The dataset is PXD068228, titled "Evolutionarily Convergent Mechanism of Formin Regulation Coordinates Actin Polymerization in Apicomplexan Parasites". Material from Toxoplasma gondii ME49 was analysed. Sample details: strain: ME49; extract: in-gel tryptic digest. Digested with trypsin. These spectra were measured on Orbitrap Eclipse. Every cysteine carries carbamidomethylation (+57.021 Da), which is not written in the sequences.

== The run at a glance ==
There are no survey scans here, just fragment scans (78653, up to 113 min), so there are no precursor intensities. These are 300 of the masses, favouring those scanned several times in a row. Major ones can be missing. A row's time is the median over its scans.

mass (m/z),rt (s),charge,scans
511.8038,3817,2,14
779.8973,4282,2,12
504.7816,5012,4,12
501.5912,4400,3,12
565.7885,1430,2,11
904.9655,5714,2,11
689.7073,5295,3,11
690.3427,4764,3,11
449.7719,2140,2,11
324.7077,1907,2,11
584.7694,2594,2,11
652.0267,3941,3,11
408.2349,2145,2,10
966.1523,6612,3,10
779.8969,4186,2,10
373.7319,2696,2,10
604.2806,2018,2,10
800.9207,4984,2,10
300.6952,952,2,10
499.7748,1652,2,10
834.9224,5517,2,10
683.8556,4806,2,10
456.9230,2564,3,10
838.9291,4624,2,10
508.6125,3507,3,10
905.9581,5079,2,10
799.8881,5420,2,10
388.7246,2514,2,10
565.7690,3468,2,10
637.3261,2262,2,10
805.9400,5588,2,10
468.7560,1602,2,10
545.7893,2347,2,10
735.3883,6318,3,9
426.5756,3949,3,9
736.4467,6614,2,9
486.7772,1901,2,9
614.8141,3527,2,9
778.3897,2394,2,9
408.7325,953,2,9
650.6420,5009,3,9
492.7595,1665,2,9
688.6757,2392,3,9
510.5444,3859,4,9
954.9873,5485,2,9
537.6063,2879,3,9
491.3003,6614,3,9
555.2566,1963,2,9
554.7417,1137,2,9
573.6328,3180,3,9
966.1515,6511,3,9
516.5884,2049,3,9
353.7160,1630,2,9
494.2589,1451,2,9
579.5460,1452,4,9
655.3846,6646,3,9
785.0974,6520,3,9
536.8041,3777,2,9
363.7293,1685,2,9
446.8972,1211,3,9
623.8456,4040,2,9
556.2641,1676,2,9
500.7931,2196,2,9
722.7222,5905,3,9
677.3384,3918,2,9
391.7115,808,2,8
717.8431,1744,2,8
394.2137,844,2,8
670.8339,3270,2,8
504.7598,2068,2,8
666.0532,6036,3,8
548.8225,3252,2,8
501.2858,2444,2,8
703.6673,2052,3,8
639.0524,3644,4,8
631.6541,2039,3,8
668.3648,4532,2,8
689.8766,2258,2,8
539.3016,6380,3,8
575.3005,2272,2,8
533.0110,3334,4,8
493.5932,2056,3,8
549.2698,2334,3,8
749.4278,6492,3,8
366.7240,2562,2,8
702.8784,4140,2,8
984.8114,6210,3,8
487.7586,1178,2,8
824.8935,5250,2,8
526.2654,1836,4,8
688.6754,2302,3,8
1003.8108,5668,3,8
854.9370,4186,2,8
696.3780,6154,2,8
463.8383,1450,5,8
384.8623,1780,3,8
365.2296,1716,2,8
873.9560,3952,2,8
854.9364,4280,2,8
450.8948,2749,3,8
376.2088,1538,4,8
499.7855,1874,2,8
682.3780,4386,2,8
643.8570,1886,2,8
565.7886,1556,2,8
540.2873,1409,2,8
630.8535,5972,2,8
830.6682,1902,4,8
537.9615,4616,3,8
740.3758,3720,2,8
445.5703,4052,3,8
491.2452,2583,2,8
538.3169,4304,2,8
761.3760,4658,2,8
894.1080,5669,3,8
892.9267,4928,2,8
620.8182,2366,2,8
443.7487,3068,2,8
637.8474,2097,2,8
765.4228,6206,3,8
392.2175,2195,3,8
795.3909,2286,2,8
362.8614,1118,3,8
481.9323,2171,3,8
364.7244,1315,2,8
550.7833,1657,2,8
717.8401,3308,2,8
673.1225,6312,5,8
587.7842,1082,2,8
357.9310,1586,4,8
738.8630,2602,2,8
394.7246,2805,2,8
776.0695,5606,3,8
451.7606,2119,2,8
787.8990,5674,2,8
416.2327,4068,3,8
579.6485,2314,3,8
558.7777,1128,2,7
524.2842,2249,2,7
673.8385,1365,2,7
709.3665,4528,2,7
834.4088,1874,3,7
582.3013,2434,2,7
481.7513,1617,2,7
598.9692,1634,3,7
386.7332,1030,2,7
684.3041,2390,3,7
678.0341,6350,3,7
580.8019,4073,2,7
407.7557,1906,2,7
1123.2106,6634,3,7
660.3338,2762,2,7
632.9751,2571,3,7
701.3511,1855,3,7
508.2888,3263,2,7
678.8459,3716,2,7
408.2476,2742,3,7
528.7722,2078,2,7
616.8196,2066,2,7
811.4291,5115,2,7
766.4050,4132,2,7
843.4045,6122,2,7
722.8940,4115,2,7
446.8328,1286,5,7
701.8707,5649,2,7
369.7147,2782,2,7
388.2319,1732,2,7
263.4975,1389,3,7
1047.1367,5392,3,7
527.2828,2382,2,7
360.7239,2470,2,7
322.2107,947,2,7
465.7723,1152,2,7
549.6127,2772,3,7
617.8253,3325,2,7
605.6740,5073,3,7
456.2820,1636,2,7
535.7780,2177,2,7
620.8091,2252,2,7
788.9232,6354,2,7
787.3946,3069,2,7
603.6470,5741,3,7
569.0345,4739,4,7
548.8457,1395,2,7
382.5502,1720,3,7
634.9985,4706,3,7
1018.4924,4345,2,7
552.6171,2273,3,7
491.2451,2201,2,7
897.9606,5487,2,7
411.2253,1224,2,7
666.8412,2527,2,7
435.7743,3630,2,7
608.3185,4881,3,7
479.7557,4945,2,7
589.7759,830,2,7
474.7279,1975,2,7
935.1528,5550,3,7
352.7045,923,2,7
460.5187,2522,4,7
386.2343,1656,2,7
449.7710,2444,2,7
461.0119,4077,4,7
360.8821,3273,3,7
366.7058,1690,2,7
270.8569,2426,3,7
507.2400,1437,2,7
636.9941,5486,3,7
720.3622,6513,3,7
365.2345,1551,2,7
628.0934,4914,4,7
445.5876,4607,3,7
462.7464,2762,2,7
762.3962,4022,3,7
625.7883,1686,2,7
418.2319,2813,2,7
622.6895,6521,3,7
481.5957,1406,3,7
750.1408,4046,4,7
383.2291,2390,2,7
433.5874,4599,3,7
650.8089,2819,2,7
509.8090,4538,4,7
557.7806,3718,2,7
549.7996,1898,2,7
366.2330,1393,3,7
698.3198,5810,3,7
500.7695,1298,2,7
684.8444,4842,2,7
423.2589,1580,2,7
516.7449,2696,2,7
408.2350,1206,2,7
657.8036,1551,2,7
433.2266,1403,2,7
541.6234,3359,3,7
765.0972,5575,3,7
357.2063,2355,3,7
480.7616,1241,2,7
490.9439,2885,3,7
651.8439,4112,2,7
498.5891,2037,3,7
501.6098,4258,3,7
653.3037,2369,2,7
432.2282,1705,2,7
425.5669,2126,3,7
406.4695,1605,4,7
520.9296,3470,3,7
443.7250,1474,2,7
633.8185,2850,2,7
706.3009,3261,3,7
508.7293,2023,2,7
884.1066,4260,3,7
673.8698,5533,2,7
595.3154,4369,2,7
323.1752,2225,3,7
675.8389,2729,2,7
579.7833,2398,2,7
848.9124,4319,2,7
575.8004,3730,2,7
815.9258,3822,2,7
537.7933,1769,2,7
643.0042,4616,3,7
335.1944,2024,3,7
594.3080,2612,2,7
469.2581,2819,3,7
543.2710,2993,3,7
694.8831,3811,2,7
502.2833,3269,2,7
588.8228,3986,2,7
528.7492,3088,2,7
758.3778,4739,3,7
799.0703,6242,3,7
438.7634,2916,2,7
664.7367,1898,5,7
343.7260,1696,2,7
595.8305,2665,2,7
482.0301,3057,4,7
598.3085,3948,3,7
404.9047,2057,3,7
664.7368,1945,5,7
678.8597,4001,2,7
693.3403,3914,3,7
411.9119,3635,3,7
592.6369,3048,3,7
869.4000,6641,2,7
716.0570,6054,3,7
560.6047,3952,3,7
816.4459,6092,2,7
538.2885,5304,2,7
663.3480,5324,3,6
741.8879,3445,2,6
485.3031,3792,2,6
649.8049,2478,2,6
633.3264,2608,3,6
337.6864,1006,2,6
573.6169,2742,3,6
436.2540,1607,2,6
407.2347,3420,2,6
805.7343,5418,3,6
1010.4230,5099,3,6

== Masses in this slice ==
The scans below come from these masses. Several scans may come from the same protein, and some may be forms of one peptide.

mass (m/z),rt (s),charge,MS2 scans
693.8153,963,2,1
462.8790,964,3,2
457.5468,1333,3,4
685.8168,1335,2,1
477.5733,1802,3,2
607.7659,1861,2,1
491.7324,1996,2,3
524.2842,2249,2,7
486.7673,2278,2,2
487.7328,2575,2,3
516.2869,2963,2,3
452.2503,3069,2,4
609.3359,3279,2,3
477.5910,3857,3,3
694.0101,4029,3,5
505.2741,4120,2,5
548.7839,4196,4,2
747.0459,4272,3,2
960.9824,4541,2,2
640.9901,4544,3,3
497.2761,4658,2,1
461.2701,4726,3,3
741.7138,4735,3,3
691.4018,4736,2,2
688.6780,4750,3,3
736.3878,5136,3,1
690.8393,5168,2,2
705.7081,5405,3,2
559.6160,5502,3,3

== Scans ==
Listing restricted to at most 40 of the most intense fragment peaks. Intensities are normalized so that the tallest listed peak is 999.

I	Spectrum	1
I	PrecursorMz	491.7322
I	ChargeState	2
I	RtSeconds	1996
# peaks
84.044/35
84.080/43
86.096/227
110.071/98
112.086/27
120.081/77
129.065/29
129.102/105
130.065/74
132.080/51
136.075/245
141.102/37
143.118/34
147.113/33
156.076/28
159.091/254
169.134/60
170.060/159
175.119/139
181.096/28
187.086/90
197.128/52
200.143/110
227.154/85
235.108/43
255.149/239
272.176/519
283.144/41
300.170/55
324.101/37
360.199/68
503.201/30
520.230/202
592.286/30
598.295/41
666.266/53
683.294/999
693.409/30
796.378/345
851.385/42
Best candidate: WIYCANR [99%]
From: Alpha-1,4 glucan phosphorylase (TGME49_310670, S8EYF4)
Fragment ions:
- 86.096: immonium L/I
- 112.086: immonium R-NH3
- 136.075: immonium Y
- 159.091: immonium W
- 175.119: y1
- 272.176: a2
- 300.170: b2
- 324.101: int. YC
- 360.199: y3
- 503.201: y4-NH3
- 520.230: y4
- 666.266: y5-NH3
- 683.294: y5
- 796.378: y6

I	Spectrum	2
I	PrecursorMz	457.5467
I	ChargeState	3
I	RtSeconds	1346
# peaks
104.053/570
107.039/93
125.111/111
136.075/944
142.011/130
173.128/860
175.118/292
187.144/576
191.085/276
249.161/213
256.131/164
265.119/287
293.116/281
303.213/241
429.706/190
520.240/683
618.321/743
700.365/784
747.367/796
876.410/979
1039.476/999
Best candidate: MSIYEEGEEKR [99%]
From: Alpha-1,4 glucan phosphorylase (TGME49_310670, S8EYF4)
Fragment ions:
- 104.053: immonium M
- 136.075: immonium Y
- 175.118: y1
- 191.085: a2
- 265.119: int. YE-CO
- 293.116: int. YE
- 303.213: y2
- 429.706: y7-H2O++
- 520.240: y8++
- 618.321: y5
- 747.367: y6
- 876.410: y7
- 1039.476: y8

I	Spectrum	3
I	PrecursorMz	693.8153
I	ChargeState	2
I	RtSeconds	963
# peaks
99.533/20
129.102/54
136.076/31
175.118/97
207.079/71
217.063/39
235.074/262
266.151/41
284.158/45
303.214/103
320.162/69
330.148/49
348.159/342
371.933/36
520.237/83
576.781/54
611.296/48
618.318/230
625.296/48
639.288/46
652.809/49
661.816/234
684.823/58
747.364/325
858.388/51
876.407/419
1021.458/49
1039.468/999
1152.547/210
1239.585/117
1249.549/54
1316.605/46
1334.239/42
Relative to scan 2, this peptide measures about 16.00 Da heavier. The peaks in common include scan 2's y1, y2, y5, y6, y7, y8 and y8++.
Best candidate: M(+15.99)SIYEEGEEKR [99%]
From: Alpha-1,4 glucan phosphorylase (TGME49_310670, S8EYF4)
Fragment ions:
- 136.076: immonium Y
- 175.118: y1
- 207.079: a2
- 217.063: b2-H2O
- 235.074: b2
- 284.158: b3-CH4SO
- 303.214: y2
- 320.162: a3
- 330.148: b3-H2O
- 348.159: b3
- 520.237: y8++
- 576.781: y9++
- 611.296: y10-H2O++
- 618.318: y5
- 661.816: p-CH4SO++
- 747.364: y6
- 858.388: y7-H2O
- 876.407: y7
- 1021.458: y8-H2O
- 1039.468: y8
- 1152.547: y9
- 1239.585: y10

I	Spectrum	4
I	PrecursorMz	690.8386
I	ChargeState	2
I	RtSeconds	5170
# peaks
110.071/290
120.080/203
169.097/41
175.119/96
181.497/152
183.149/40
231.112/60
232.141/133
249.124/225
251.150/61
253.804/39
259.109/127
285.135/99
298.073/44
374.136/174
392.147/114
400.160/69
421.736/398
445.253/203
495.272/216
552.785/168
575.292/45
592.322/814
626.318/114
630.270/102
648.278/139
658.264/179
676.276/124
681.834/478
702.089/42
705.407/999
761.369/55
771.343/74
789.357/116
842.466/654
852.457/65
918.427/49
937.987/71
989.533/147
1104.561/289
Best candidate: EFDFHLFNVGR [99%]
From: Alpha-1,4 glucan phosphorylase (TGME49_310670, S8EYF4)
Fragment ions:
- 110.071: immonium H
- 120.080: immonium F
- 175.119: y1
- 232.141: y2
- 249.124: a2
- 251.150: int. HL
- 259.109: b2-H2O
- 285.135: int. FH
- 374.136: b3-H2O
- 392.147: b3
- 400.160: int. DFH
- 421.736: y7++
- 445.253: y4
- 495.272: y8++
- 552.785: y9++
- 575.292: y5-NH3
- 592.322: y5
- 626.318: y10++
- 648.278: a5
- 658.264: b5-H2O
- 676.276: b5
- 681.834: p-H2O++
- 705.407: y6
- 761.369: a6
- 771.343: b6-H2O
- 789.357: b6
- 842.466: y7
- 918.427: b7-H2O
- 989.533: y8
- 1104.561: y9

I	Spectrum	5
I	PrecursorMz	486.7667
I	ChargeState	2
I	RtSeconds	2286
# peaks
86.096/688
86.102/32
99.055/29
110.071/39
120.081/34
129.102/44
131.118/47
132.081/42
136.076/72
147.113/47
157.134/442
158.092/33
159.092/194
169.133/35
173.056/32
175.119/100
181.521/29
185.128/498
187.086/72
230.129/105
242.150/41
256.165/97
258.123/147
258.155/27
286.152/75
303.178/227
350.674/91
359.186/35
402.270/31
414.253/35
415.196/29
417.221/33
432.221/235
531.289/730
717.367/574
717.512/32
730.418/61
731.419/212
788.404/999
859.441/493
Best candidate: LAAWVEQR [99%]
From: Alpha-1,4 glucan phosphorylase (TGME49_310670, S8EYF4)
Fragment ions:
- 86.096: immonium L/I
- 157.134: a2
- 158.092: y1-NH3
- 159.092: immonium W
- 175.119: y1
- 185.128: b2
- 230.129: int. AW-CO
- 256.165: b3
- 258.123: int. AW
- 286.152: y2-NH3
- 303.178: y2
- 350.674: y5-NH3++
- 359.186: y5++
- 415.196: y3-NH3
- 432.221: y3
- 531.289: y4
- 717.367: y5
- 788.404: y6
- 859.441: y7

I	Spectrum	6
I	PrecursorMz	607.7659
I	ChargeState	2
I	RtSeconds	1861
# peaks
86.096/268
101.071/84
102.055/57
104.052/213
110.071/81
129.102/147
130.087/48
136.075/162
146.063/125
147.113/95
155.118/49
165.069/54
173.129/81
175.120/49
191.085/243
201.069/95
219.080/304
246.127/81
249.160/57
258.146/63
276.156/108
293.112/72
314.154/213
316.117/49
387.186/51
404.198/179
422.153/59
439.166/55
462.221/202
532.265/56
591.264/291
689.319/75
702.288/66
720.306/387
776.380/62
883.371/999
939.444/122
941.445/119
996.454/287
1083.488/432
Against scan 2, this peptide measures about 156.10 Da lighter. Moved by the same mass: scan 2's y2 to 147.113 (y1 here), y5 to 462.221 (y4 here), y6 to 591.264 (y5 here), y7 to 720.306 (y6 here), y8 to 883.371 (y7 here).
Best candidate: MSIYEEGEEK [99%]
From: Alpha-1,4 glucan phosphorylase (TGME49_310670, S8EYF4)
Fragment ions:
- 86.096: immonium L/I
- 102.055: immonium E
- 104.052: immonium M
- 129.102: y1-H2O
- 130.087: y1-NH3
- 136.075: immonium Y
- 147.113: y1
- 191.085: a2
- 201.069: b2-H2O
- 219.080: b2
- 258.146: y2-H2O
- 276.156: y2
- 293.112: int. YE
- 314.154: b3-H2O
- 316.117: int. EEG
- 387.186: y3-H2O
- 462.221: y4
- 591.264: y5
- 720.306: y6
- 883.371: y7
- 996.454: y8
- 1083.488: y9

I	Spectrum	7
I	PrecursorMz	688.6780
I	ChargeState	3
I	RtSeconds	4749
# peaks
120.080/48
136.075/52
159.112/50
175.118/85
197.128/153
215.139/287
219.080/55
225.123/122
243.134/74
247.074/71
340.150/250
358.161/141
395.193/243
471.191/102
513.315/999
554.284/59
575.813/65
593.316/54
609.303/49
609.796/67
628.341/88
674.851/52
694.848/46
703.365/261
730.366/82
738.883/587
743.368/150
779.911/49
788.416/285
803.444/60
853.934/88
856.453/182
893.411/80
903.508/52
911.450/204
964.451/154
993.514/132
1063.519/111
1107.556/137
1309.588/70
Best candidate: ELDMVAGLQNHIDDPQLR [99%]
From: Alpha-1,4 glucan phosphorylase (TGME49_310670, S8EYF4)
Fragment ions:
- 175.118: y1
- 215.139: a2
- 219.080: int. DM-CO
- 225.123: b2-H2O
- 243.134: b2
- 247.074: int. DM
- 340.150: b3-H2O
- 358.161: b3
- 471.191: b4-H2O
- 513.315: y4
- 554.284: y9++
- 609.303: y10-H2O++
- 609.796: y10-NH3++
- 628.341: y5
- 674.851: y11++
- 694.848: y12-NH3++
- 703.365: y12++
- 730.366: y13-NH3++
- 738.883: y13++
- 743.368: y6
- 788.416: y14++
- 853.934: y15++
- 856.453: y7
- 911.450: y16++
- 993.514: y8
- 1107.556: y9

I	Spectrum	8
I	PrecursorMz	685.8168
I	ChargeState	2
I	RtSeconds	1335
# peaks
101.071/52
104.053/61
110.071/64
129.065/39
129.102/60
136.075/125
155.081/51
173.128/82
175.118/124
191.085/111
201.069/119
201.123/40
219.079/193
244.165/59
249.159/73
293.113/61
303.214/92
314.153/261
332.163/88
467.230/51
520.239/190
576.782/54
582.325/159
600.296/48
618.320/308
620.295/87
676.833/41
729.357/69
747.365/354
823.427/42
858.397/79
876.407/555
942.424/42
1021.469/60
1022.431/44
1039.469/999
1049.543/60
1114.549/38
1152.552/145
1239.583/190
Same neutral mass as scan 2, at another charge and at about the same time. The peaks in common include scan 2's y1, y2, y5, y6, y7, y8 and y8++.
Best candidate: MSIYEEGEEKR [99%]
From: Alpha-1,4 glucan phosphorylase (TGME49_310670, S8EYF4)
Fragment ions:
- 104.053: immonium M
- 136.075: immonium Y
- 173.128: int. SI-CO
- 175.118: y1
- 191.085: a2
- 201.069: b2-H2O
- 201.123: int. SI
- 219.079: b2
- 293.113: int. YE
- 303.214: y2
- 314.153: b3-H2O
- 332.163: b3
- 520.239: y8++
- 576.782: y9++
- 618.320: y5
- 620.295: y10++
- 729.357: y6-H2O
- 747.365: y6
- 858.397: y7-H2O
- 876.407: y7
- 1039.469: y8
- 1152.552: y9
- 1239.583: y10

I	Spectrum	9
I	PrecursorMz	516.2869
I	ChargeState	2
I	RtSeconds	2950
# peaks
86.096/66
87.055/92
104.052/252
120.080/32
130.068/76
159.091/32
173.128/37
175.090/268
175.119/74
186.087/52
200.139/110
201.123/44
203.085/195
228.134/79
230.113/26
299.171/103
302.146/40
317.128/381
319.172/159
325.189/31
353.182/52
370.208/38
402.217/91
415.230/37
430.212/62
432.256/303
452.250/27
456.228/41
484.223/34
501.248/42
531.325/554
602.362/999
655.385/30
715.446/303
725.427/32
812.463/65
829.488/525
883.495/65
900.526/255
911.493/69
Best candidate: MANLAVIGSR [99%]
From: Alpha-1,4 glucan phosphorylase (TGME49_310670, S8EYF4)
Fragment ions:
- 86.096: immonium L/I
- 87.055: immonium N
- 104.052: immonium M
- 175.090: a2
- 175.119: y1
- 186.087: int. AN
- 200.139: int. NL-CO
- 203.085: b2
- 228.134: int. NL
- 299.171: int. ANL
- 302.146: y3-NH3
- 317.128: b3
- 319.172: y3
- 370.208: int. ANLA
- 402.217: a4
- 415.230: y4-NH3
- 430.212: b4
- 432.256: y4
- 484.223: b5-NH3
- 501.248: b5
- 531.325: y5
- 602.362: y6
- 715.446: y7
- 812.463: y8-NH3
- 829.488: y8
- 883.495: y9-NH3
- 900.526: y9

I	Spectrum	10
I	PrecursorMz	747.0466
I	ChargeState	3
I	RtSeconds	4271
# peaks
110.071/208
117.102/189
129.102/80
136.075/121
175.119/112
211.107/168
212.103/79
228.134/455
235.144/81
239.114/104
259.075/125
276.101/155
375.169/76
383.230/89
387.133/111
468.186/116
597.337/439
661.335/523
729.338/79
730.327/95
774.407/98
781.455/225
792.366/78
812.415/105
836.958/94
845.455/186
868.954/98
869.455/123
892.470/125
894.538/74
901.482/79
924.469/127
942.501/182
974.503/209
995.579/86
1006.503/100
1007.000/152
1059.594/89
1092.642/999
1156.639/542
Best candidate: VQM(+15.99)QLNDTHPTIAIPELM(+15.99)R [99%]
From: Alpha-1,4 glucan phosphorylase (TGME49_310670, S8EYF4)
Fragment ions:
- 110.071: immonium H
- 175.119: y1
- 211.107: b2-NH3
- 228.134: b2
- 239.114: int. TH
- 276.101: int. QM(+15.99)
- 375.169: b3
- 383.230: int. PTIA
- 468.186: int. NDTH
- 597.337: y5-CH4SO
- 661.335: y5
- 774.407: y6
- 781.455: y7-CH4SO
- 812.415: y14++
- 836.958: y15-CH4SO++
- 845.455: y7
- 868.954: y15++
- 869.455: y15++ isotope
- 894.538: y8-CH4SO
- 924.469: y16-NH3++
- 974.503: y17-CH4SO++
- 1006.503: y17++
- 1007.000: y17++ isotope
- 1059.594: y9
- 1092.642: y10-CH4SO
- 1156.639: y10

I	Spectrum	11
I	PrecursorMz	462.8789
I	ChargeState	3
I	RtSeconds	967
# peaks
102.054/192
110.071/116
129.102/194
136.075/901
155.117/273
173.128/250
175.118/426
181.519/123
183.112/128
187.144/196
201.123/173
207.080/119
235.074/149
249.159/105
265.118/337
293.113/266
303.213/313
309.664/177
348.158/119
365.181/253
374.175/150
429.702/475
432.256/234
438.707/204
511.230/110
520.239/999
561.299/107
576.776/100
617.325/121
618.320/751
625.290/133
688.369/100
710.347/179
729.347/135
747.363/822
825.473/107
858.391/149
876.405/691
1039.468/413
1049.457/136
Same neutral mass as scan 3, in a different charge state and at about the same time. The peaks in common include that scan's y1, y2, y5, y6, y7, y8, y8++ and y9++.
Best candidate: M(+15.99)SIYEEGEEKR [99%]
From: Alpha-1,4 glucan phosphorylase (TGME49_310670, S8EYF4)
Fragment ions:
- 102.054: immonium E
- 136.075: immonium Y
- 173.128: int. SI-CO
- 175.118: y1
- 183.112: int. SI-H2O
- 201.123: int. SI
- 207.080: a2
- 235.074: b2
- 265.118: int. YE-CO
- 293.113: int. YE
- 303.213: y2
- 309.664: y5++
- 348.158: b3
- 365.181: y6-H2O++
- 429.702: y7-H2O++
- 432.256: y3
- 438.707: y7++
- 520.239: y8++
- 561.299: y4
- 576.776: y9++
- 618.320: y5
- 729.347: y6-H2O
- 747.363: y6
- 858.391: y7-H2O
- 876.405: y7
- 1039.468: y8

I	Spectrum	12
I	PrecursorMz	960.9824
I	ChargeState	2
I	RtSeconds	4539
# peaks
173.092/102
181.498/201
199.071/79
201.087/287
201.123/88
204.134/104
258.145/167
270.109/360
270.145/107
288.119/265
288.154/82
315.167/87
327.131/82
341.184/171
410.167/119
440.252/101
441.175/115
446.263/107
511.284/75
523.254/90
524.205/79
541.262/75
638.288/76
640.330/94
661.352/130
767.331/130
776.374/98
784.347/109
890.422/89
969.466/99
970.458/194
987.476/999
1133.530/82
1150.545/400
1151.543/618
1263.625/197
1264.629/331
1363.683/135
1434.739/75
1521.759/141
Best candidate: AESISAVLYPNDNTLEGK [99%]
From: Alpha-1,4 glucan phosphorylase (TGME49_310670, S8EYF4)
Fragment ions:
- 173.092: a2
- 201.087: b2
- 201.123: int. SI
- 204.134: y2
- 258.145: int. SAV
- 270.109: b3-H2O
- 270.145: int. SIS-H2O
- 288.119: b3
- 288.154: int. SIS
- 315.167: y3-H2O
- 327.131: int. PND
- 441.175: int. PNDN
- 446.263: y4
- 541.262: b6-H2O
- 640.330: b7-H2O
- 661.352: y6
- 776.374: y7
- 890.422: y8
- 969.466: y9-H2O
- 970.458: y9-NH3
- 987.476: y9
- 1150.545: y10
- 1263.625: y11

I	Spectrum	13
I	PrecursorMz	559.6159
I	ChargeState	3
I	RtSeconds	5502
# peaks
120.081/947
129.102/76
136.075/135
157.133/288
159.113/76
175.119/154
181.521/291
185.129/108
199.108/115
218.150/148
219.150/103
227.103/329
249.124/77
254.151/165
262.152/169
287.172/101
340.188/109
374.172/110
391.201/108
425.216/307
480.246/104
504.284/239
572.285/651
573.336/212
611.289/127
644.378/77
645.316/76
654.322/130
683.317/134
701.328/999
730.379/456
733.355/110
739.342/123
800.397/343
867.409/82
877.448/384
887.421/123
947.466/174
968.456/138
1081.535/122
Best candidate: KDLFPEFVEFYSR [99%]
From: Alpha-1,4 glucan phosphorylase (TGME49_310670, S8EYF4)
Fragment ions:
- 120.081: immonium F
- 136.075: immonium Y
- 175.119: y1
- 227.103: b2-NH3
- 262.152: y2
- 340.188: b3-NH3
- 374.172: int. FPE
- 425.216: y3
- 480.246: b8-NH3++
- 504.284: b4
- 572.285: y4
- 683.317: y5-H2O
- 701.328: y5
- 730.379: b6
- 800.397: y6
- 877.448: b7
- 947.466: y7

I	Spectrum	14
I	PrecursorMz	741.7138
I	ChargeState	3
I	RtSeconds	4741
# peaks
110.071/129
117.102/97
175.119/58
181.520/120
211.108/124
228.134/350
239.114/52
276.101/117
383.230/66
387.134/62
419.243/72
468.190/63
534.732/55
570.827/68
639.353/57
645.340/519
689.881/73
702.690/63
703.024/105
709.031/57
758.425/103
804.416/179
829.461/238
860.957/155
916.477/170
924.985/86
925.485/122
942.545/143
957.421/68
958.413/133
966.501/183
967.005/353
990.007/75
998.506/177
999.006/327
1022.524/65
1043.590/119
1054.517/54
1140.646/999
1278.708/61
Compared with scan 10, the neutral mass is about 16.00 Da lighter. Recurring here: scan 10's b2 and y1. Shifted by that mass: that scan's y5 to 645.340, y6 to 758.425, y7 to 829.461, y9 to 1043.590, y10 to 1140.646.
Best candidate: VQM(+15.99)QLNDTHPTIAIPELMR [99%]
From: Alpha-1,4 glucan phosphorylase (TGME49_310670, S8EYF4)
Fragment ions:
- 110.071: immonium H
- 175.119: y1
- 211.108: b2-NH3
- 228.134: b2
- 239.114: int. TH
- 276.101: int. QM(+15.99)
- 383.230: int. PTIA
- 419.243: y3
- 570.827: y10++
- 639.353: y11++
- 645.340: y5
- 689.881: y12++
- 758.425: y6
- 804.416: y14++
- 829.461: y7
- 860.957: y15++
- 916.477: y16-NH3++
- 924.985: y16++
- 925.485: y16++ isotope
- 942.545: y8
- 966.501: y17-CH4SO++
- 967.005: y17-CH4SO++ isotope
- 998.506: y17++
- 999.006: y17++ isotope
- 1043.590: y9
- 1140.646: y10

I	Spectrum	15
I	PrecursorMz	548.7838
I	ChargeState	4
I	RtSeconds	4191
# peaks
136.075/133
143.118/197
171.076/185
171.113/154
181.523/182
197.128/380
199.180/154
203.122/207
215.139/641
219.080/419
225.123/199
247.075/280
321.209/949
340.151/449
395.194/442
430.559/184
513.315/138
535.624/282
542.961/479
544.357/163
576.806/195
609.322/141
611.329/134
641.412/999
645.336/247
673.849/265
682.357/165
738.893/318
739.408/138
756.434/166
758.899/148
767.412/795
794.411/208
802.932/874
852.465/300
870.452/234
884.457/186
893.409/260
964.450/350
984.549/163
Against scan 7, this peptide measures about 128.09 Da heavier. Moved by the same mass, divided by the ion's charge: that scan's y4 to 641.412 (y5 here), y5 to 756.434 (y6 here), y7 to 984.549 (y8 here), y11++ to 738.893 (y12++ here), y12++ to 767.412 (y13++ here).
Best candidate: ELDMVAGLQNHIDDPQLRK [99%]
From: Alpha-1,4 glucan phosphorylase (TGME49_310670, S8EYF4)
Fragment ions:
- 143.118: int. VA-CO
- 171.113: int. VA
- 215.139: a2
- 219.080: int. DM-CO
- 225.123: b2-H2O
- 247.075: int. DM
- 321.209: y5++
- 340.151: b3-H2O
- 535.624: y14+++
- 544.357: y4
- 609.322: y10-H2O++
- 641.412: y5
- 673.849: y11-NH3++
- 682.357: y11++
- 738.893: y12++
- 739.408: y6-NH3
- 756.434: y6
- 758.899: y13-NH3++
- 767.412: y13++
- 794.411: y14-NH3++
- 802.932: y14++
- 852.465: y15++
- 984.549: y8

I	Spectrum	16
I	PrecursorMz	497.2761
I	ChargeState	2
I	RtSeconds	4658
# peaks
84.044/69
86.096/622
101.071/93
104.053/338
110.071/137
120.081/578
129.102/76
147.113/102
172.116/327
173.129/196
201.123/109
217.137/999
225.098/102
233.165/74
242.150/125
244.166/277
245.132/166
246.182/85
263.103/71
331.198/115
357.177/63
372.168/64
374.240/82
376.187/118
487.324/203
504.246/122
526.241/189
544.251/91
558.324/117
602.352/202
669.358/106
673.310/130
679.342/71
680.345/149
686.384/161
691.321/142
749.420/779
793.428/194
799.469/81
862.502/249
Best candidate: MLFDIQVK [99%]
From: Alpha-1,4 glucan phosphorylase (TGME49_310670, S8EYF4)
Fragment ions:
- 84.044: immonium Q-NH3
- 86.096: immonium L/I
- 101.071: immonium Q
- 104.053: immonium M
- 120.081: immonium F
- 129.102: y1-H2O
- 147.113: y1
- 217.137: a2
- 242.150: int. IQ
- 244.166: y4++
- 245.132: b2
- 246.182: y2
- 263.103: int. FD
- 357.177: int. DIQ
- 374.240: y3
- 376.187: int. LFD
- 487.324: y4
- 504.246: int. FDIQ
- 602.352: y5
- 749.420: y6
- 862.502: y7
Probably co-isolated: HSFATFLQNLSPK (3+, m/z 497.27): b2 225.098, y3 331.198, b3 372.168, b5 544.251, y5 558.324, y6 686.384, b6 691.321, y7 799.469

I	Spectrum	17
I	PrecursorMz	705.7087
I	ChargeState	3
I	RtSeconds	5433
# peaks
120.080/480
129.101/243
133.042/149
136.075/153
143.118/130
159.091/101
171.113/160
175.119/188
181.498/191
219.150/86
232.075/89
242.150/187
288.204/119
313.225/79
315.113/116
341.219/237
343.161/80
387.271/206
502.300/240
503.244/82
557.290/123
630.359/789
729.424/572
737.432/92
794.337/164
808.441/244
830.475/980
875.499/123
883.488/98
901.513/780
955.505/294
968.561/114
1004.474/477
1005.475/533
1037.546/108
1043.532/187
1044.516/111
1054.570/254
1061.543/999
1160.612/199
Best candidate: LKQQYFFVCATVQDVLR [99%]
From: Alpha-1,4 glucan phosphorylase (TGME49_310670, S8EYF4)
Fragment ions:
- 120.080: immonium F
- 133.042: immonium C(cam)
- 136.075: immonium Y
- 175.119: y1
- 232.075: int. CA
- 288.204: y2
- 343.161: int. VQD
- 387.271: y3
- 502.300: y4
- 630.359: y5
- 729.424: y6
- 808.441: b6
- 830.475: y7
- 901.513: y8
- 955.505: b7
- 1037.546: b8-NH3
- 1043.532: y9-H2O
- 1044.516: y9-NH3
- 1054.570: b8
- 1061.543: y9
- 1160.612: y10
Probably co-isolated: AVAVVPSASTLIPIGEQMDSK (3+, m/z 705.04): b2 171.113, b3 242.150, b4 341.219, y7 794.337, b10 883.488, y9 1004.474

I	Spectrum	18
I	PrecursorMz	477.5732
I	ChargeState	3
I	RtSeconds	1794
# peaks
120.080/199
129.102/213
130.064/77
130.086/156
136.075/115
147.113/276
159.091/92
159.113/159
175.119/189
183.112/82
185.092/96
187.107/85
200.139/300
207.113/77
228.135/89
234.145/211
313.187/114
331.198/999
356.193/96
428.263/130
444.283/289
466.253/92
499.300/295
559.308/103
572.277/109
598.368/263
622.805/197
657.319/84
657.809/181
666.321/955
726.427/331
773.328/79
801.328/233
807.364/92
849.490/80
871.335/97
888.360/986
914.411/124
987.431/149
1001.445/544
Best candidate: VSNRDWNDLPSK [99%]
From: Alpha-1,4 glucan phosphorylase (TGME49_310670, S8EYF4)
Fragment ions:
- 129.102: y1-H2O
- 130.086: y1-NH3
- 147.113: y1
- 159.091: immonium W
- 159.113: a2
- 185.092: int. PS
- 187.107: b2
- 234.145: y2
- 313.187: y3-H2O
- 331.198: y3
- 444.283: y4
- 559.308: y5
- 572.277: b5
- 622.805: y10++
- 657.319: y11-H2O++
- 657.809: y11-NH3++
- 666.321: y11++
- 987.431: b8
Probably co-isolated: NLQVAGPVR (2+, m/z 477.28): y1 175.119, b2 228.135, b3 356.193, y4 428.263, y5 499.300, y6 598.368, y7 726.427

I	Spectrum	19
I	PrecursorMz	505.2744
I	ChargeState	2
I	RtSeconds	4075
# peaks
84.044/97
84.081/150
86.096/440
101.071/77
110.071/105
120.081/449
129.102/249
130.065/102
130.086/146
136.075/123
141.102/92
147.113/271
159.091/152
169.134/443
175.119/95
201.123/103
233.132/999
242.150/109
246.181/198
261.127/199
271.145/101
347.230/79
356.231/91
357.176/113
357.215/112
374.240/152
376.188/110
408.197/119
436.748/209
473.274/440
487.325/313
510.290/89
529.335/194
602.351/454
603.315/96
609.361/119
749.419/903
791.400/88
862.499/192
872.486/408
Against scan 16, this peptide measures about 16.00 Da heavier. Recurring here: that scan's y1, y2, y3, y4, y5, y6 and y7. Moved by the same mass: scan 16's b2 to 261.127.
Best candidate: M(+15.99)LFDIQVK [99%]
From: Alpha-1,4 glucan phosphorylase (TGME49_310670, S8EYF4)
Fragment ions:
- 84.044: immonium Q-NH3
- 84.081: immonium K-NH3
- 86.096: immonium L/I
- 101.071: immonium Q
- 120.081: immonium F
- 129.102: y1-H2O
- 130.086: y1-NH3
- 147.113: y1
- 233.132: a2
- 242.150: int. IQ
- 246.181: y2
- 261.127: b2
- 356.231: y3-H2O
- 357.176: int. DIQ
- 357.215: y3-NH3
- 374.240: y3
- 376.188: int. LFD
- 408.197: b3
- 473.274: p-CH4SO++
- 487.325: y4
- 602.351: y5
- 749.419: y6
- 862.499: y7

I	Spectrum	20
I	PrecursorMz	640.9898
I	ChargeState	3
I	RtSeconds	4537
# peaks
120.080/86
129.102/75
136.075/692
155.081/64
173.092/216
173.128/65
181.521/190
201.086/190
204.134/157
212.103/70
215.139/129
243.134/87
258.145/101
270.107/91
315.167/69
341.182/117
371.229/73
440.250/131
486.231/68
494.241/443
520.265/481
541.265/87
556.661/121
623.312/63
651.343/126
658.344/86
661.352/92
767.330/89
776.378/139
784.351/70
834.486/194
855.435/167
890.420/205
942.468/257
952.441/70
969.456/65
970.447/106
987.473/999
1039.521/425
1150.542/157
The same neutral mass as scan 12, in a different charge state and at about the same time. The peaks in common include scan 12's b2, y2, y6, y7, y8, y9 and y10.
Best candidate: AESISAVLYPNDNTLEGK [90%]
From: Alpha-1,4 glucan phosphorylase (TGME49_310670, S8EYF4)
Fragment ions:
- 129.102: y1-H2O
- 136.075: immonium Y
- 173.092: a2
- 201.086: b2
- 204.134: y2
- 212.103: int. PN
- 215.139: int. TL
- 258.145: int. SAV
- 270.107: b3-H2O
- 315.167: y3-H2O
- 371.229: int. ISAV
- 494.241: y9++
- 541.265: b6-H2O
- 623.312: y11-H2O++
- 658.344: b7
- 661.352: y6
- 776.378: y7
- 890.420: y8
- 969.456: y9-H2O
- 970.447: y9-NH3
- 987.473: y9
- 1150.542: y10
Probably co-isolated: LEPSGFFLESR (2+, m/z 641.33): b2 243.134, y5 651.343, y7 855.435, y8 942.468, y9 1039.521

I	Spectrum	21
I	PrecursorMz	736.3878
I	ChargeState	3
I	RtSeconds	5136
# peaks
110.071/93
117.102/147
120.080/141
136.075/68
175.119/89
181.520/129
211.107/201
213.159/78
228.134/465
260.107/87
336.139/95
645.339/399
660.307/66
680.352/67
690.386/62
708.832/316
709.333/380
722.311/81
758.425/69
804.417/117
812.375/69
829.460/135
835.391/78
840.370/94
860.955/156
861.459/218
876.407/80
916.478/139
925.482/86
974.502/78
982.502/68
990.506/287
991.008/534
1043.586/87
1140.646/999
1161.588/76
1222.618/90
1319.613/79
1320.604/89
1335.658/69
Relative to scan 14, the neutral mass is about 15.98 Da lighter. The peaks in common include scan 14's y1, y5, y6, y7, y9, y10, y14++ and y15++. Shifted by that mass, divided by the ion's charge: scan 14's y17++ to 990.506.
Best candidate: VQMQLNDTHPTIAIPELMR [90%]
From: Alpha-1,4 glucan phosphorylase (TGME49_310670, S8EYF4)
Fragment ions:
- 110.071: immonium H
- 175.119: y1
- 211.107: b2-NH3
- 228.134: b2
- 260.107: int. QM
- 645.339: y5
- 758.425: y6
- 804.417: y14++
- 829.460: y7
- 860.955: y15++
- 861.459: y15++ isotope
- 916.478: y16-NH3++
- 990.506: y17++
- 991.008: y17++ isotope
- 1043.586: y9
- 1140.646: y10

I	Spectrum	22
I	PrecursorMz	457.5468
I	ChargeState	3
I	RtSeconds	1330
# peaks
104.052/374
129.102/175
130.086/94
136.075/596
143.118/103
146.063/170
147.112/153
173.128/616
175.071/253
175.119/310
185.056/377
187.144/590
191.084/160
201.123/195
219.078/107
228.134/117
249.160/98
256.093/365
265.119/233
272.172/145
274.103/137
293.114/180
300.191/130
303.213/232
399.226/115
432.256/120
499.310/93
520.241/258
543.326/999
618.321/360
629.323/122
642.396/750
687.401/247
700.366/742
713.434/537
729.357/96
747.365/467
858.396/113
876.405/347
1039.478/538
Same precursor as scan 2 and at about the same time. Shared peaks include that scan's y1, y2, y5, y6, y7, y8 and y8++.
Best candidate: MSIYEEGEEKR [99%]
From: Alpha-1,4 glucan phosphorylase (TGME49_310670, S8EYF4)
Fragment ions:
- 104.052: immonium M
- 136.075: immonium Y
- 175.119: y1
- 191.084: a2
- 219.078: b2
- 303.213: y2
- 432.256: y3
- 520.241: y8++
- 618.321: y5
- 729.357: y6-H2O
- 747.365: y6
- 858.396: y7-H2O
- 876.405: y7
- 1039.478: y8
Probably co-isolated: DSAVSRPLA (2+, m/z 458.25): b3 274.103, y3 300.191, y5 543.326, y6 642.396, y7 713.434

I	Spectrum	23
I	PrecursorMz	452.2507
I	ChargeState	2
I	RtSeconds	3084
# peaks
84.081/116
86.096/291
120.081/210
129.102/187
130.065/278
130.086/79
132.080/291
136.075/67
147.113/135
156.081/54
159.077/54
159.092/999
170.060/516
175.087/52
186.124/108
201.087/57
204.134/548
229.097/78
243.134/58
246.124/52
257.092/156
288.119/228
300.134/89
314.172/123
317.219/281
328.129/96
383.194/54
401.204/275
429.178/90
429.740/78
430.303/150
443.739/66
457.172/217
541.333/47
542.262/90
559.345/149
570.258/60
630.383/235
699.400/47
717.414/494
Best candidate: WSAELIGK [99%]
From: Alpha-1,4 glucan phosphorylase (TGME49_310670, S8EYF4)
Fragment ions:
- 84.081: immonium K-NH3
- 86.096: immonium L/I
- 129.102: y1-H2O
- 130.086: y1-NH3
- 147.113: y1
- 159.077: int. SA
- 159.092: immonium W
- 186.124: y2-H2O
- 201.087: int. AE
- 204.134: y2
- 243.134: int. EL
- 246.124: a2
- 288.119: int. SAE
- 314.172: int. AEL
- 317.219: y3
- 401.204: int. SAEL
- 430.303: y4
- 443.739: p-NH3++
- 541.333: y5-H2O
- 559.345: y5
- 630.383: y6
- 699.400: y7-H2O
- 717.414: y7

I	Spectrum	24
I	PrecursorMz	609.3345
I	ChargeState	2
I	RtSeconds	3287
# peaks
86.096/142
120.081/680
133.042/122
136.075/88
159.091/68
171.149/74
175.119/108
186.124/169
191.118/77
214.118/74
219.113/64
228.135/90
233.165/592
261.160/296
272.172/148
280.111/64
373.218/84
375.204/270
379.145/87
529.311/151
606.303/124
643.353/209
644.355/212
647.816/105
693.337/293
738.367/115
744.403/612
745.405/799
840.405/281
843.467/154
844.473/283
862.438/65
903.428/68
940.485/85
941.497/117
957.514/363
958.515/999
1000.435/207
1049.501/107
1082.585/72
Best candidate: FLNVTNGVTPR [99%]
From: Alpha-1,4 glucan phosphorylase (TGME49_310670, S8EYF4)
Fragment ions:
- 86.096: immonium L/I
- 120.081: immonium F
- 175.119: y1
- 186.124: int. NV-CO
- 214.118: int. NV
- 228.135: int. LN
- 233.165: a2
- 261.160: b2
- 272.172: y2
- 373.218: y3
- 375.204: b3
- 529.311: y5
- 643.353: y6
- 744.403: y7
- 843.467: y8
- 940.485: y9-NH3
- 957.514: y9

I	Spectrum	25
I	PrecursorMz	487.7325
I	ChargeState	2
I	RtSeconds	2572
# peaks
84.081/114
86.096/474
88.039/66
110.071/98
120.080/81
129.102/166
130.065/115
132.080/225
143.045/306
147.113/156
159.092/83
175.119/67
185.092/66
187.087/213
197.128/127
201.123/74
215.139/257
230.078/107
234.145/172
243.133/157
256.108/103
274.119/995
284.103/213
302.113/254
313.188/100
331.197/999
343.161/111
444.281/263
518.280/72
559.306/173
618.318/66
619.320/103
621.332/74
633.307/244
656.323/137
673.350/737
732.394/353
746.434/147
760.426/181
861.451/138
Compared with scan 18, this peptide measures about 456.25 Da lighter. The peaks in common include that scan's y1, y2, y3, y4 and y5.
Best candidate: DWNDLPSK [99%]
From: Alpha-1,4 glucan phosphorylase (TGME49_310670, S8EYF4)
Fragment ions:
- 84.081: immonium K-NH3
- 86.096: immonium L/I
- 88.039: a1
- 129.102: y1-H2O
- 147.113: y1
- 159.092: immonium W
- 185.092: int. PS
- 230.078: int. ND
- 234.145: y2
- 274.119: a2
- 284.103: b2-H2O
- 302.113: b2
- 313.188: y3-H2O
- 331.197: y3
- 343.161: int. NDL
- 444.281: y4
- 559.306: y5
- 656.323: y6-NH3
- 673.350: y6

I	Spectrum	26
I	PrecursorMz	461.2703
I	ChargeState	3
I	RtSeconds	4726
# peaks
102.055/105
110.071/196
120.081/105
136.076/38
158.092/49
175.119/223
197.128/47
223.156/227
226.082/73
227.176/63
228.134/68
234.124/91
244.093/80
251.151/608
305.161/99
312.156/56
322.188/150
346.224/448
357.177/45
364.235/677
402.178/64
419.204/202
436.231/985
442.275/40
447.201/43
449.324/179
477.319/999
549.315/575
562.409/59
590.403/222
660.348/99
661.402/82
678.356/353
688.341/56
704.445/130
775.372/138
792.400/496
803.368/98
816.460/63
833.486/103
Best candidate: HLLIINEINFR [99%]
From: Alpha-1,4 glucan phosphorylase (TGME49_310670, S8EYF4)
Fragment ions:
- 102.055: immonium E
- 110.071: immonium H
- 120.081: immonium F
- 158.092: y1-NH3
- 175.119: y1
- 223.156: a2
- 226.082: int. NE-H2O
- 227.176: int. LL
- 228.134: int. IN
- 244.093: int. NE
- 251.151: b2
- 305.161: y2-NH3
- 322.188: y2
- 346.224: b3-H2O
- 357.177: int. INE
- 364.235: b3
- 419.204: y3-NH3
- 436.231: y3
- 449.324: a4
- 477.319: b4
- 549.315: y4
- 562.409: a5
- 590.403: b5
- 660.348: y5-H2O
- 678.356: y5
- 704.445: b6
- 775.372: y6-NH3
- 792.400: y6
- 816.460: b7-NH3
- 833.486: b7

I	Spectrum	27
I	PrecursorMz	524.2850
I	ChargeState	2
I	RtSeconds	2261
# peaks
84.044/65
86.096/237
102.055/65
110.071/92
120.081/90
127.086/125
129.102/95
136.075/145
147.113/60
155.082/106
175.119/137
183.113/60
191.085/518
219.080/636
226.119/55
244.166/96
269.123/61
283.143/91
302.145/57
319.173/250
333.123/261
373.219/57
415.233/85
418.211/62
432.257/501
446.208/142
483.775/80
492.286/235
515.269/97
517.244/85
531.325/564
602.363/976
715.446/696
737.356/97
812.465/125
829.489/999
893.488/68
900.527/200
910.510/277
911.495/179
Compared with scan 9, the neutral mass is about 16.00 Da heavier. The peaks in common include scan 9's y1, y3, y4, y5, y6, y7, y8 and y9. Moved by the same mass: scan 9's b2 to 219.080, b3 to 333.123, b4 to 446.208, b5 to 517.244.
Best candidate: M(+15.99)ANLAVIGSR [99%]
From: Alpha-1,4 glucan phosphorylase (TGME49_310670, S8EYF4)
Fragment ions:
- 86.096: immonium L/I
- 155.082: b2-CH4SO
- 175.119: y1
- 191.085: a2
- 219.080: b2
- 269.123: b3-CH4SO
- 302.145: y3-NH3
- 319.173: y3
- 333.123: b3
- 415.233: y4-NH3
- 418.211: a4
- 432.257: y4
- 446.208: b4
- 492.286: p-CH4SO++
- 517.244: b5
- 531.325: y5
- 602.363: y6
- 715.446: y7
- 812.465: y8-NH3
- 829.489: y8
- 900.527: y9

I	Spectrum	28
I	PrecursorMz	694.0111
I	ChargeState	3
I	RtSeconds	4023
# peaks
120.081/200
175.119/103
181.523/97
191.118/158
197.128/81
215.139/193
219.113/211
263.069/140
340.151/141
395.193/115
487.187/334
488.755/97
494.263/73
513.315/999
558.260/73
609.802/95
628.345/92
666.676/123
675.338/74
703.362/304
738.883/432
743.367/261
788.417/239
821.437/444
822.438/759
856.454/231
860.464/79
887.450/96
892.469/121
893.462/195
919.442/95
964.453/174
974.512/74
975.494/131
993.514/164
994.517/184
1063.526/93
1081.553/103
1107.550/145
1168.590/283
Against scan 7, the neutral mass is about 16.00 Da heavier. The peaks in common include scan 7's y5, y6, y7, y8, y9, y12++, y13++ and y14++. Shifted by that mass, divided by the ion's charge: scan 7's y16++ to 919.442.
Best candidate: ELDM(+15.99)VAGLQNHIDDPQLR [99%]
From: Alpha-1,4 glucan phosphorylase (TGME49_310670, S8EYF4)
Fragment ions:
- 175.119: y1
- 215.139: a2
- 263.069: int. DM(+15.99)
- 340.151: b3-H2O
- 487.187: b4-H2O
- 513.315: y4
- 609.802: y10-NH3++
- 628.345: y5
- 703.362: y12++
- 738.883: y13++
- 743.367: y6
- 788.417: y14++
- 856.454: y7
- 887.450: y16-CH4SO++
- 919.442: y16++
- 975.494: y8-H2O
- 993.514: y8
- 994.517: y8 isotope
- 1107.550: y9

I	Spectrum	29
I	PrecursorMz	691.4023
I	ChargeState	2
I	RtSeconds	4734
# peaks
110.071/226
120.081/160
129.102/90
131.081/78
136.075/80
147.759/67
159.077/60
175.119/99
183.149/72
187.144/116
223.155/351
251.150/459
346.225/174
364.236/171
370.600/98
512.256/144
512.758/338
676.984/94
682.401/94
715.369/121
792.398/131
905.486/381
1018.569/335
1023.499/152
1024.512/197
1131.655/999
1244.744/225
The same neutral mass as scan 26, in a different charge state and at about the same time. Recurring here: scan 26's b2, b3, y1 and y6.
Best candidate: HLLIINEINFR [99%]
From: Alpha-1,4 glucan phosphorylase (TGME49_310670, S8EYF4)
Fragment ions:
- 110.071: immonium H
- 120.081: immonium F
- 175.119: y1
- 223.155: a2
- 251.150: b2
- 346.225: b3-H2O
- 364.236: b3
- 682.401: p-H2O++
- 792.398: y6
- 905.486: y7
- 1018.569: y8
- 1131.655: y9
- 1244.744: y10

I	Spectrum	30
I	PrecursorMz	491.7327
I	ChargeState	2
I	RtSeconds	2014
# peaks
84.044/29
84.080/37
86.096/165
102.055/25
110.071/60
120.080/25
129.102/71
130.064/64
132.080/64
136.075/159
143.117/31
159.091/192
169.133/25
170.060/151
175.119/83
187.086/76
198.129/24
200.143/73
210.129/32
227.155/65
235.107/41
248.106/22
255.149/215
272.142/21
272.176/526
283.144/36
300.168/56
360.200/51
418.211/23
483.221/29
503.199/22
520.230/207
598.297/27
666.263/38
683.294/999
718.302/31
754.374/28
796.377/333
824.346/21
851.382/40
Same precursor as scan 1 and at about the same time. The peaks in common include that scan's b2, y1, y3, y4, y5 and y6.
Best candidate: WIYCANR [99%]
From: Alpha-1,4 glucan phosphorylase (TGME49_310670, S8EYF4)
Fragment ions:
- 86.096: immonium L/I
- 136.075: immonium Y
- 159.091: immonium W
- 175.119: y1
- 272.176: a2
- 300.168: b2
- 360.200: y3
- 483.221: p-NH3++
- 503.199: y4-NH3
- 520.230: y4
- 666.263: y5-NH3
- 683.294: y5
- 796.377: y6

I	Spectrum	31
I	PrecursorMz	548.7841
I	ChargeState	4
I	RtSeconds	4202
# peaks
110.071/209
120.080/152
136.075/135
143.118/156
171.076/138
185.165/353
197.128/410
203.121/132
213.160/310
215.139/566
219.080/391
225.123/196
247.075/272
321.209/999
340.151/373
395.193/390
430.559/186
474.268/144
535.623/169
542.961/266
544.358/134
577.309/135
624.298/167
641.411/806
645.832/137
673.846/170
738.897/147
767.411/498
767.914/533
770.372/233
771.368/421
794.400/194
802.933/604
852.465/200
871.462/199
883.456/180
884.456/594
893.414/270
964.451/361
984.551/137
Same precursor as scan 15 and at about the same time. Recurring here: that scan's y5, y5++, y8, y12++, y13++, y14++, y14+++ and y15++.
Best candidate: ELDMVAGLQNHIDDPQLRK [90%]
From: Alpha-1,4 glucan phosphorylase (TGME49_310670, S8EYF4)
Fragment ions:
- 110.071: immonium H
- 215.139: a2
- 219.080: int. DM-CO
- 225.123: b2-H2O
- 247.075: int. DM
- 321.209: y5++
- 340.151: b3-H2O
- 535.623: y14+++
- 544.358: y4
- 641.411: y5
- 673.846: y11-NH3++
- 738.897: y12++
- 767.411: y13++
- 767.914: y13++ isotope
- 802.933: y14++
- 852.465: y15++
- 871.462: y7
- 984.551: y8

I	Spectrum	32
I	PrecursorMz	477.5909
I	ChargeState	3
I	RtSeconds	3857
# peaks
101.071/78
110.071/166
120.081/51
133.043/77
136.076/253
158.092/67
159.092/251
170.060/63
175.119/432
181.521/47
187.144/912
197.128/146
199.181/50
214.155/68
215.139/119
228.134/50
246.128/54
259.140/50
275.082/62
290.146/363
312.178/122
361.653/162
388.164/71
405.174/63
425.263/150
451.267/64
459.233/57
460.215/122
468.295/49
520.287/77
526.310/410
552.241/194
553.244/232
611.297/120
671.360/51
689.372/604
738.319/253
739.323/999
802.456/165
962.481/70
Best candidate: QLLNCLYTLHR [99%]
From: Alpha-1,4 glucan phosphorylase (TGME49_310670, S8EYF4)
Fragment ions:
- 101.071: a1
- 110.071: immonium H
- 133.043: immonium C(cam)
- 136.076: immonium Y
- 158.092: y1-NH3
- 175.119: y1
- 214.155: a2
- 312.178: y2
- 388.164: int. LNC
- 425.263: y3
- 451.267: b4-H2O
- 526.310: y4
- 611.297: b5-H2O
- 671.360: y5-H2O
- 689.372: y5
- 802.456: y6
- 962.481: y7

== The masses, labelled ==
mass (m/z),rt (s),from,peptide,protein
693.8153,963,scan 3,M(+15.99)SIYEEGEEKR,"Alpha-1,4 glucan phosphorylase (S8EYF4)"
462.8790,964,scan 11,M(+15.99)SIYEEGEEKR,"Alpha-1,4 glucan phosphorylase (S8EYF4)"
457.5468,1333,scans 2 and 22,MSIYEEGEEKR,"Alpha-1,4 glucan phosphorylase (S8EYF4)"
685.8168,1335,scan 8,MSIYEEGEEKR,"Alpha-1,4 glucan phosphorylase (S8EYF4)"
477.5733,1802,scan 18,VSNRDWNDLPSK,"Alpha-1,4 glucan phosphorylase (S8EYF4)"
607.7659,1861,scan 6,MSIYEEGEEK,"Alpha-1,4 glucan phosphorylase (S8EYF4)"
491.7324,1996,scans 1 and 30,WIYCANR,"Alpha-1,4 glucan phosphorylase (S8EYF4)"
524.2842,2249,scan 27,M(+15.99)ANLAVIGSR,"Alpha-1,4 glucan phosphorylase (S8EYF4)"
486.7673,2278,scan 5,LAAWVEQR,"Alpha-1,4 glucan phosphorylase (S8EYF4)"
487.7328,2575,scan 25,DWNDLPSK,"Alpha-1,4 glucan phosphorylase (S8EYF4)"
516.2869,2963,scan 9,MANLAVIGSR,"Alpha-1,4 glucan phosphorylase (S8EYF4)"
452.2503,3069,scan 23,WSAELIGK,"Alpha-1,4 glucan phosphorylase (S8EYF4)"
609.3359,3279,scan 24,FLNVTNGVTPR,"Alpha-1,4 glucan phosphorylase (S8EYF4)"
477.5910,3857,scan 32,QLLNCLYTLHR,"Alpha-1,4 glucan phosphorylase (S8EYF4)"
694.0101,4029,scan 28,ELDM(+15.99)VAGLQNHIDDPQLR,"Alpha-1,4 glucan phosphorylase (S8EYF4)"
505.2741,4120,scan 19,M(+15.99)LFDIQVK,"Alpha-1,4 glucan phosphorylase (S8EYF4)"
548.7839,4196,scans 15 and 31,ELDMVAGLQNHIDDPQLRK,"Alpha-1,4 glucan phosphorylase (S8EYF4)"
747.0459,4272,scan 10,VQM(+15.99)QLNDTHPTIAIPELM(+15.99)R,"Alpha-1,4 glucan phosphorylase (S8EYF4)"
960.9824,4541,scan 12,AESISAVLYPNDNTLEGK,"Alpha-1,4 glucan phosphorylase (S8EYF4)"
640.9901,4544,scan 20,AESISAVLYPNDNTLEGK,"Alpha-1,4 glucan phosphorylase (S8EYF4)"
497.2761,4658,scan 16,MLFDIQVK,"Alpha-1,4 glucan phosphorylase (S8EYF4)"
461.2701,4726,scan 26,HLLIINEINFR,"Alpha-1,4 glucan phosphorylase (S8EYF4)"
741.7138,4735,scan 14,VQM(+15.99)QLNDTHPTIAIPELMR,"Alpha-1,4 glucan phosphorylase (S8EYF4)"
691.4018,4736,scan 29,HLLIINEINFR,"Alpha-1,4 glucan phosphorylase (S8EYF4)"
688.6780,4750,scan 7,ELDMVAGLQNHIDDPQLR,"Alpha-1,4 glucan phosphorylase (S8EYF4)"
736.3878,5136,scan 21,VQMQLNDTHPTIAIPELMR,"Alpha-1,4 glucan phosphorylase (S8EYF4)"
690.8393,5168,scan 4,EFDFHLFNVGR,"Alpha-1,4 glucan phosphorylase (S8EYF4)"
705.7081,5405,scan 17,LKQQYFFVCATVQDVLR,"Alpha-1,4 glucan phosphorylase (S8EYF4)"
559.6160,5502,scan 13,KDLFPEFVEFYSR,"Alpha-1,4 glucan phosphorylase (S8EYF4)"

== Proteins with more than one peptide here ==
- Scans 1, 2, 3, 4, 5, 6, 7, 8, 9, 10, 11, 12, 13, 14, 15, 16, 17, 18, 19, 20, 21, 22, 23, 24, 25, 26, 27, 28, 29, 30, 31 and 32: 19 peptides of Alpha-1,4 glucan phosphorylase (TGME49_310670, S8EYF4). These scans cover residues 300-310, 321-338, 342-358, 363-393, 429-436, 441-451, 470-480, 483-492, 507-519, 526-536, 538-544, 562-580, 593-600, 610-617 and 625-635 of its 913 residues.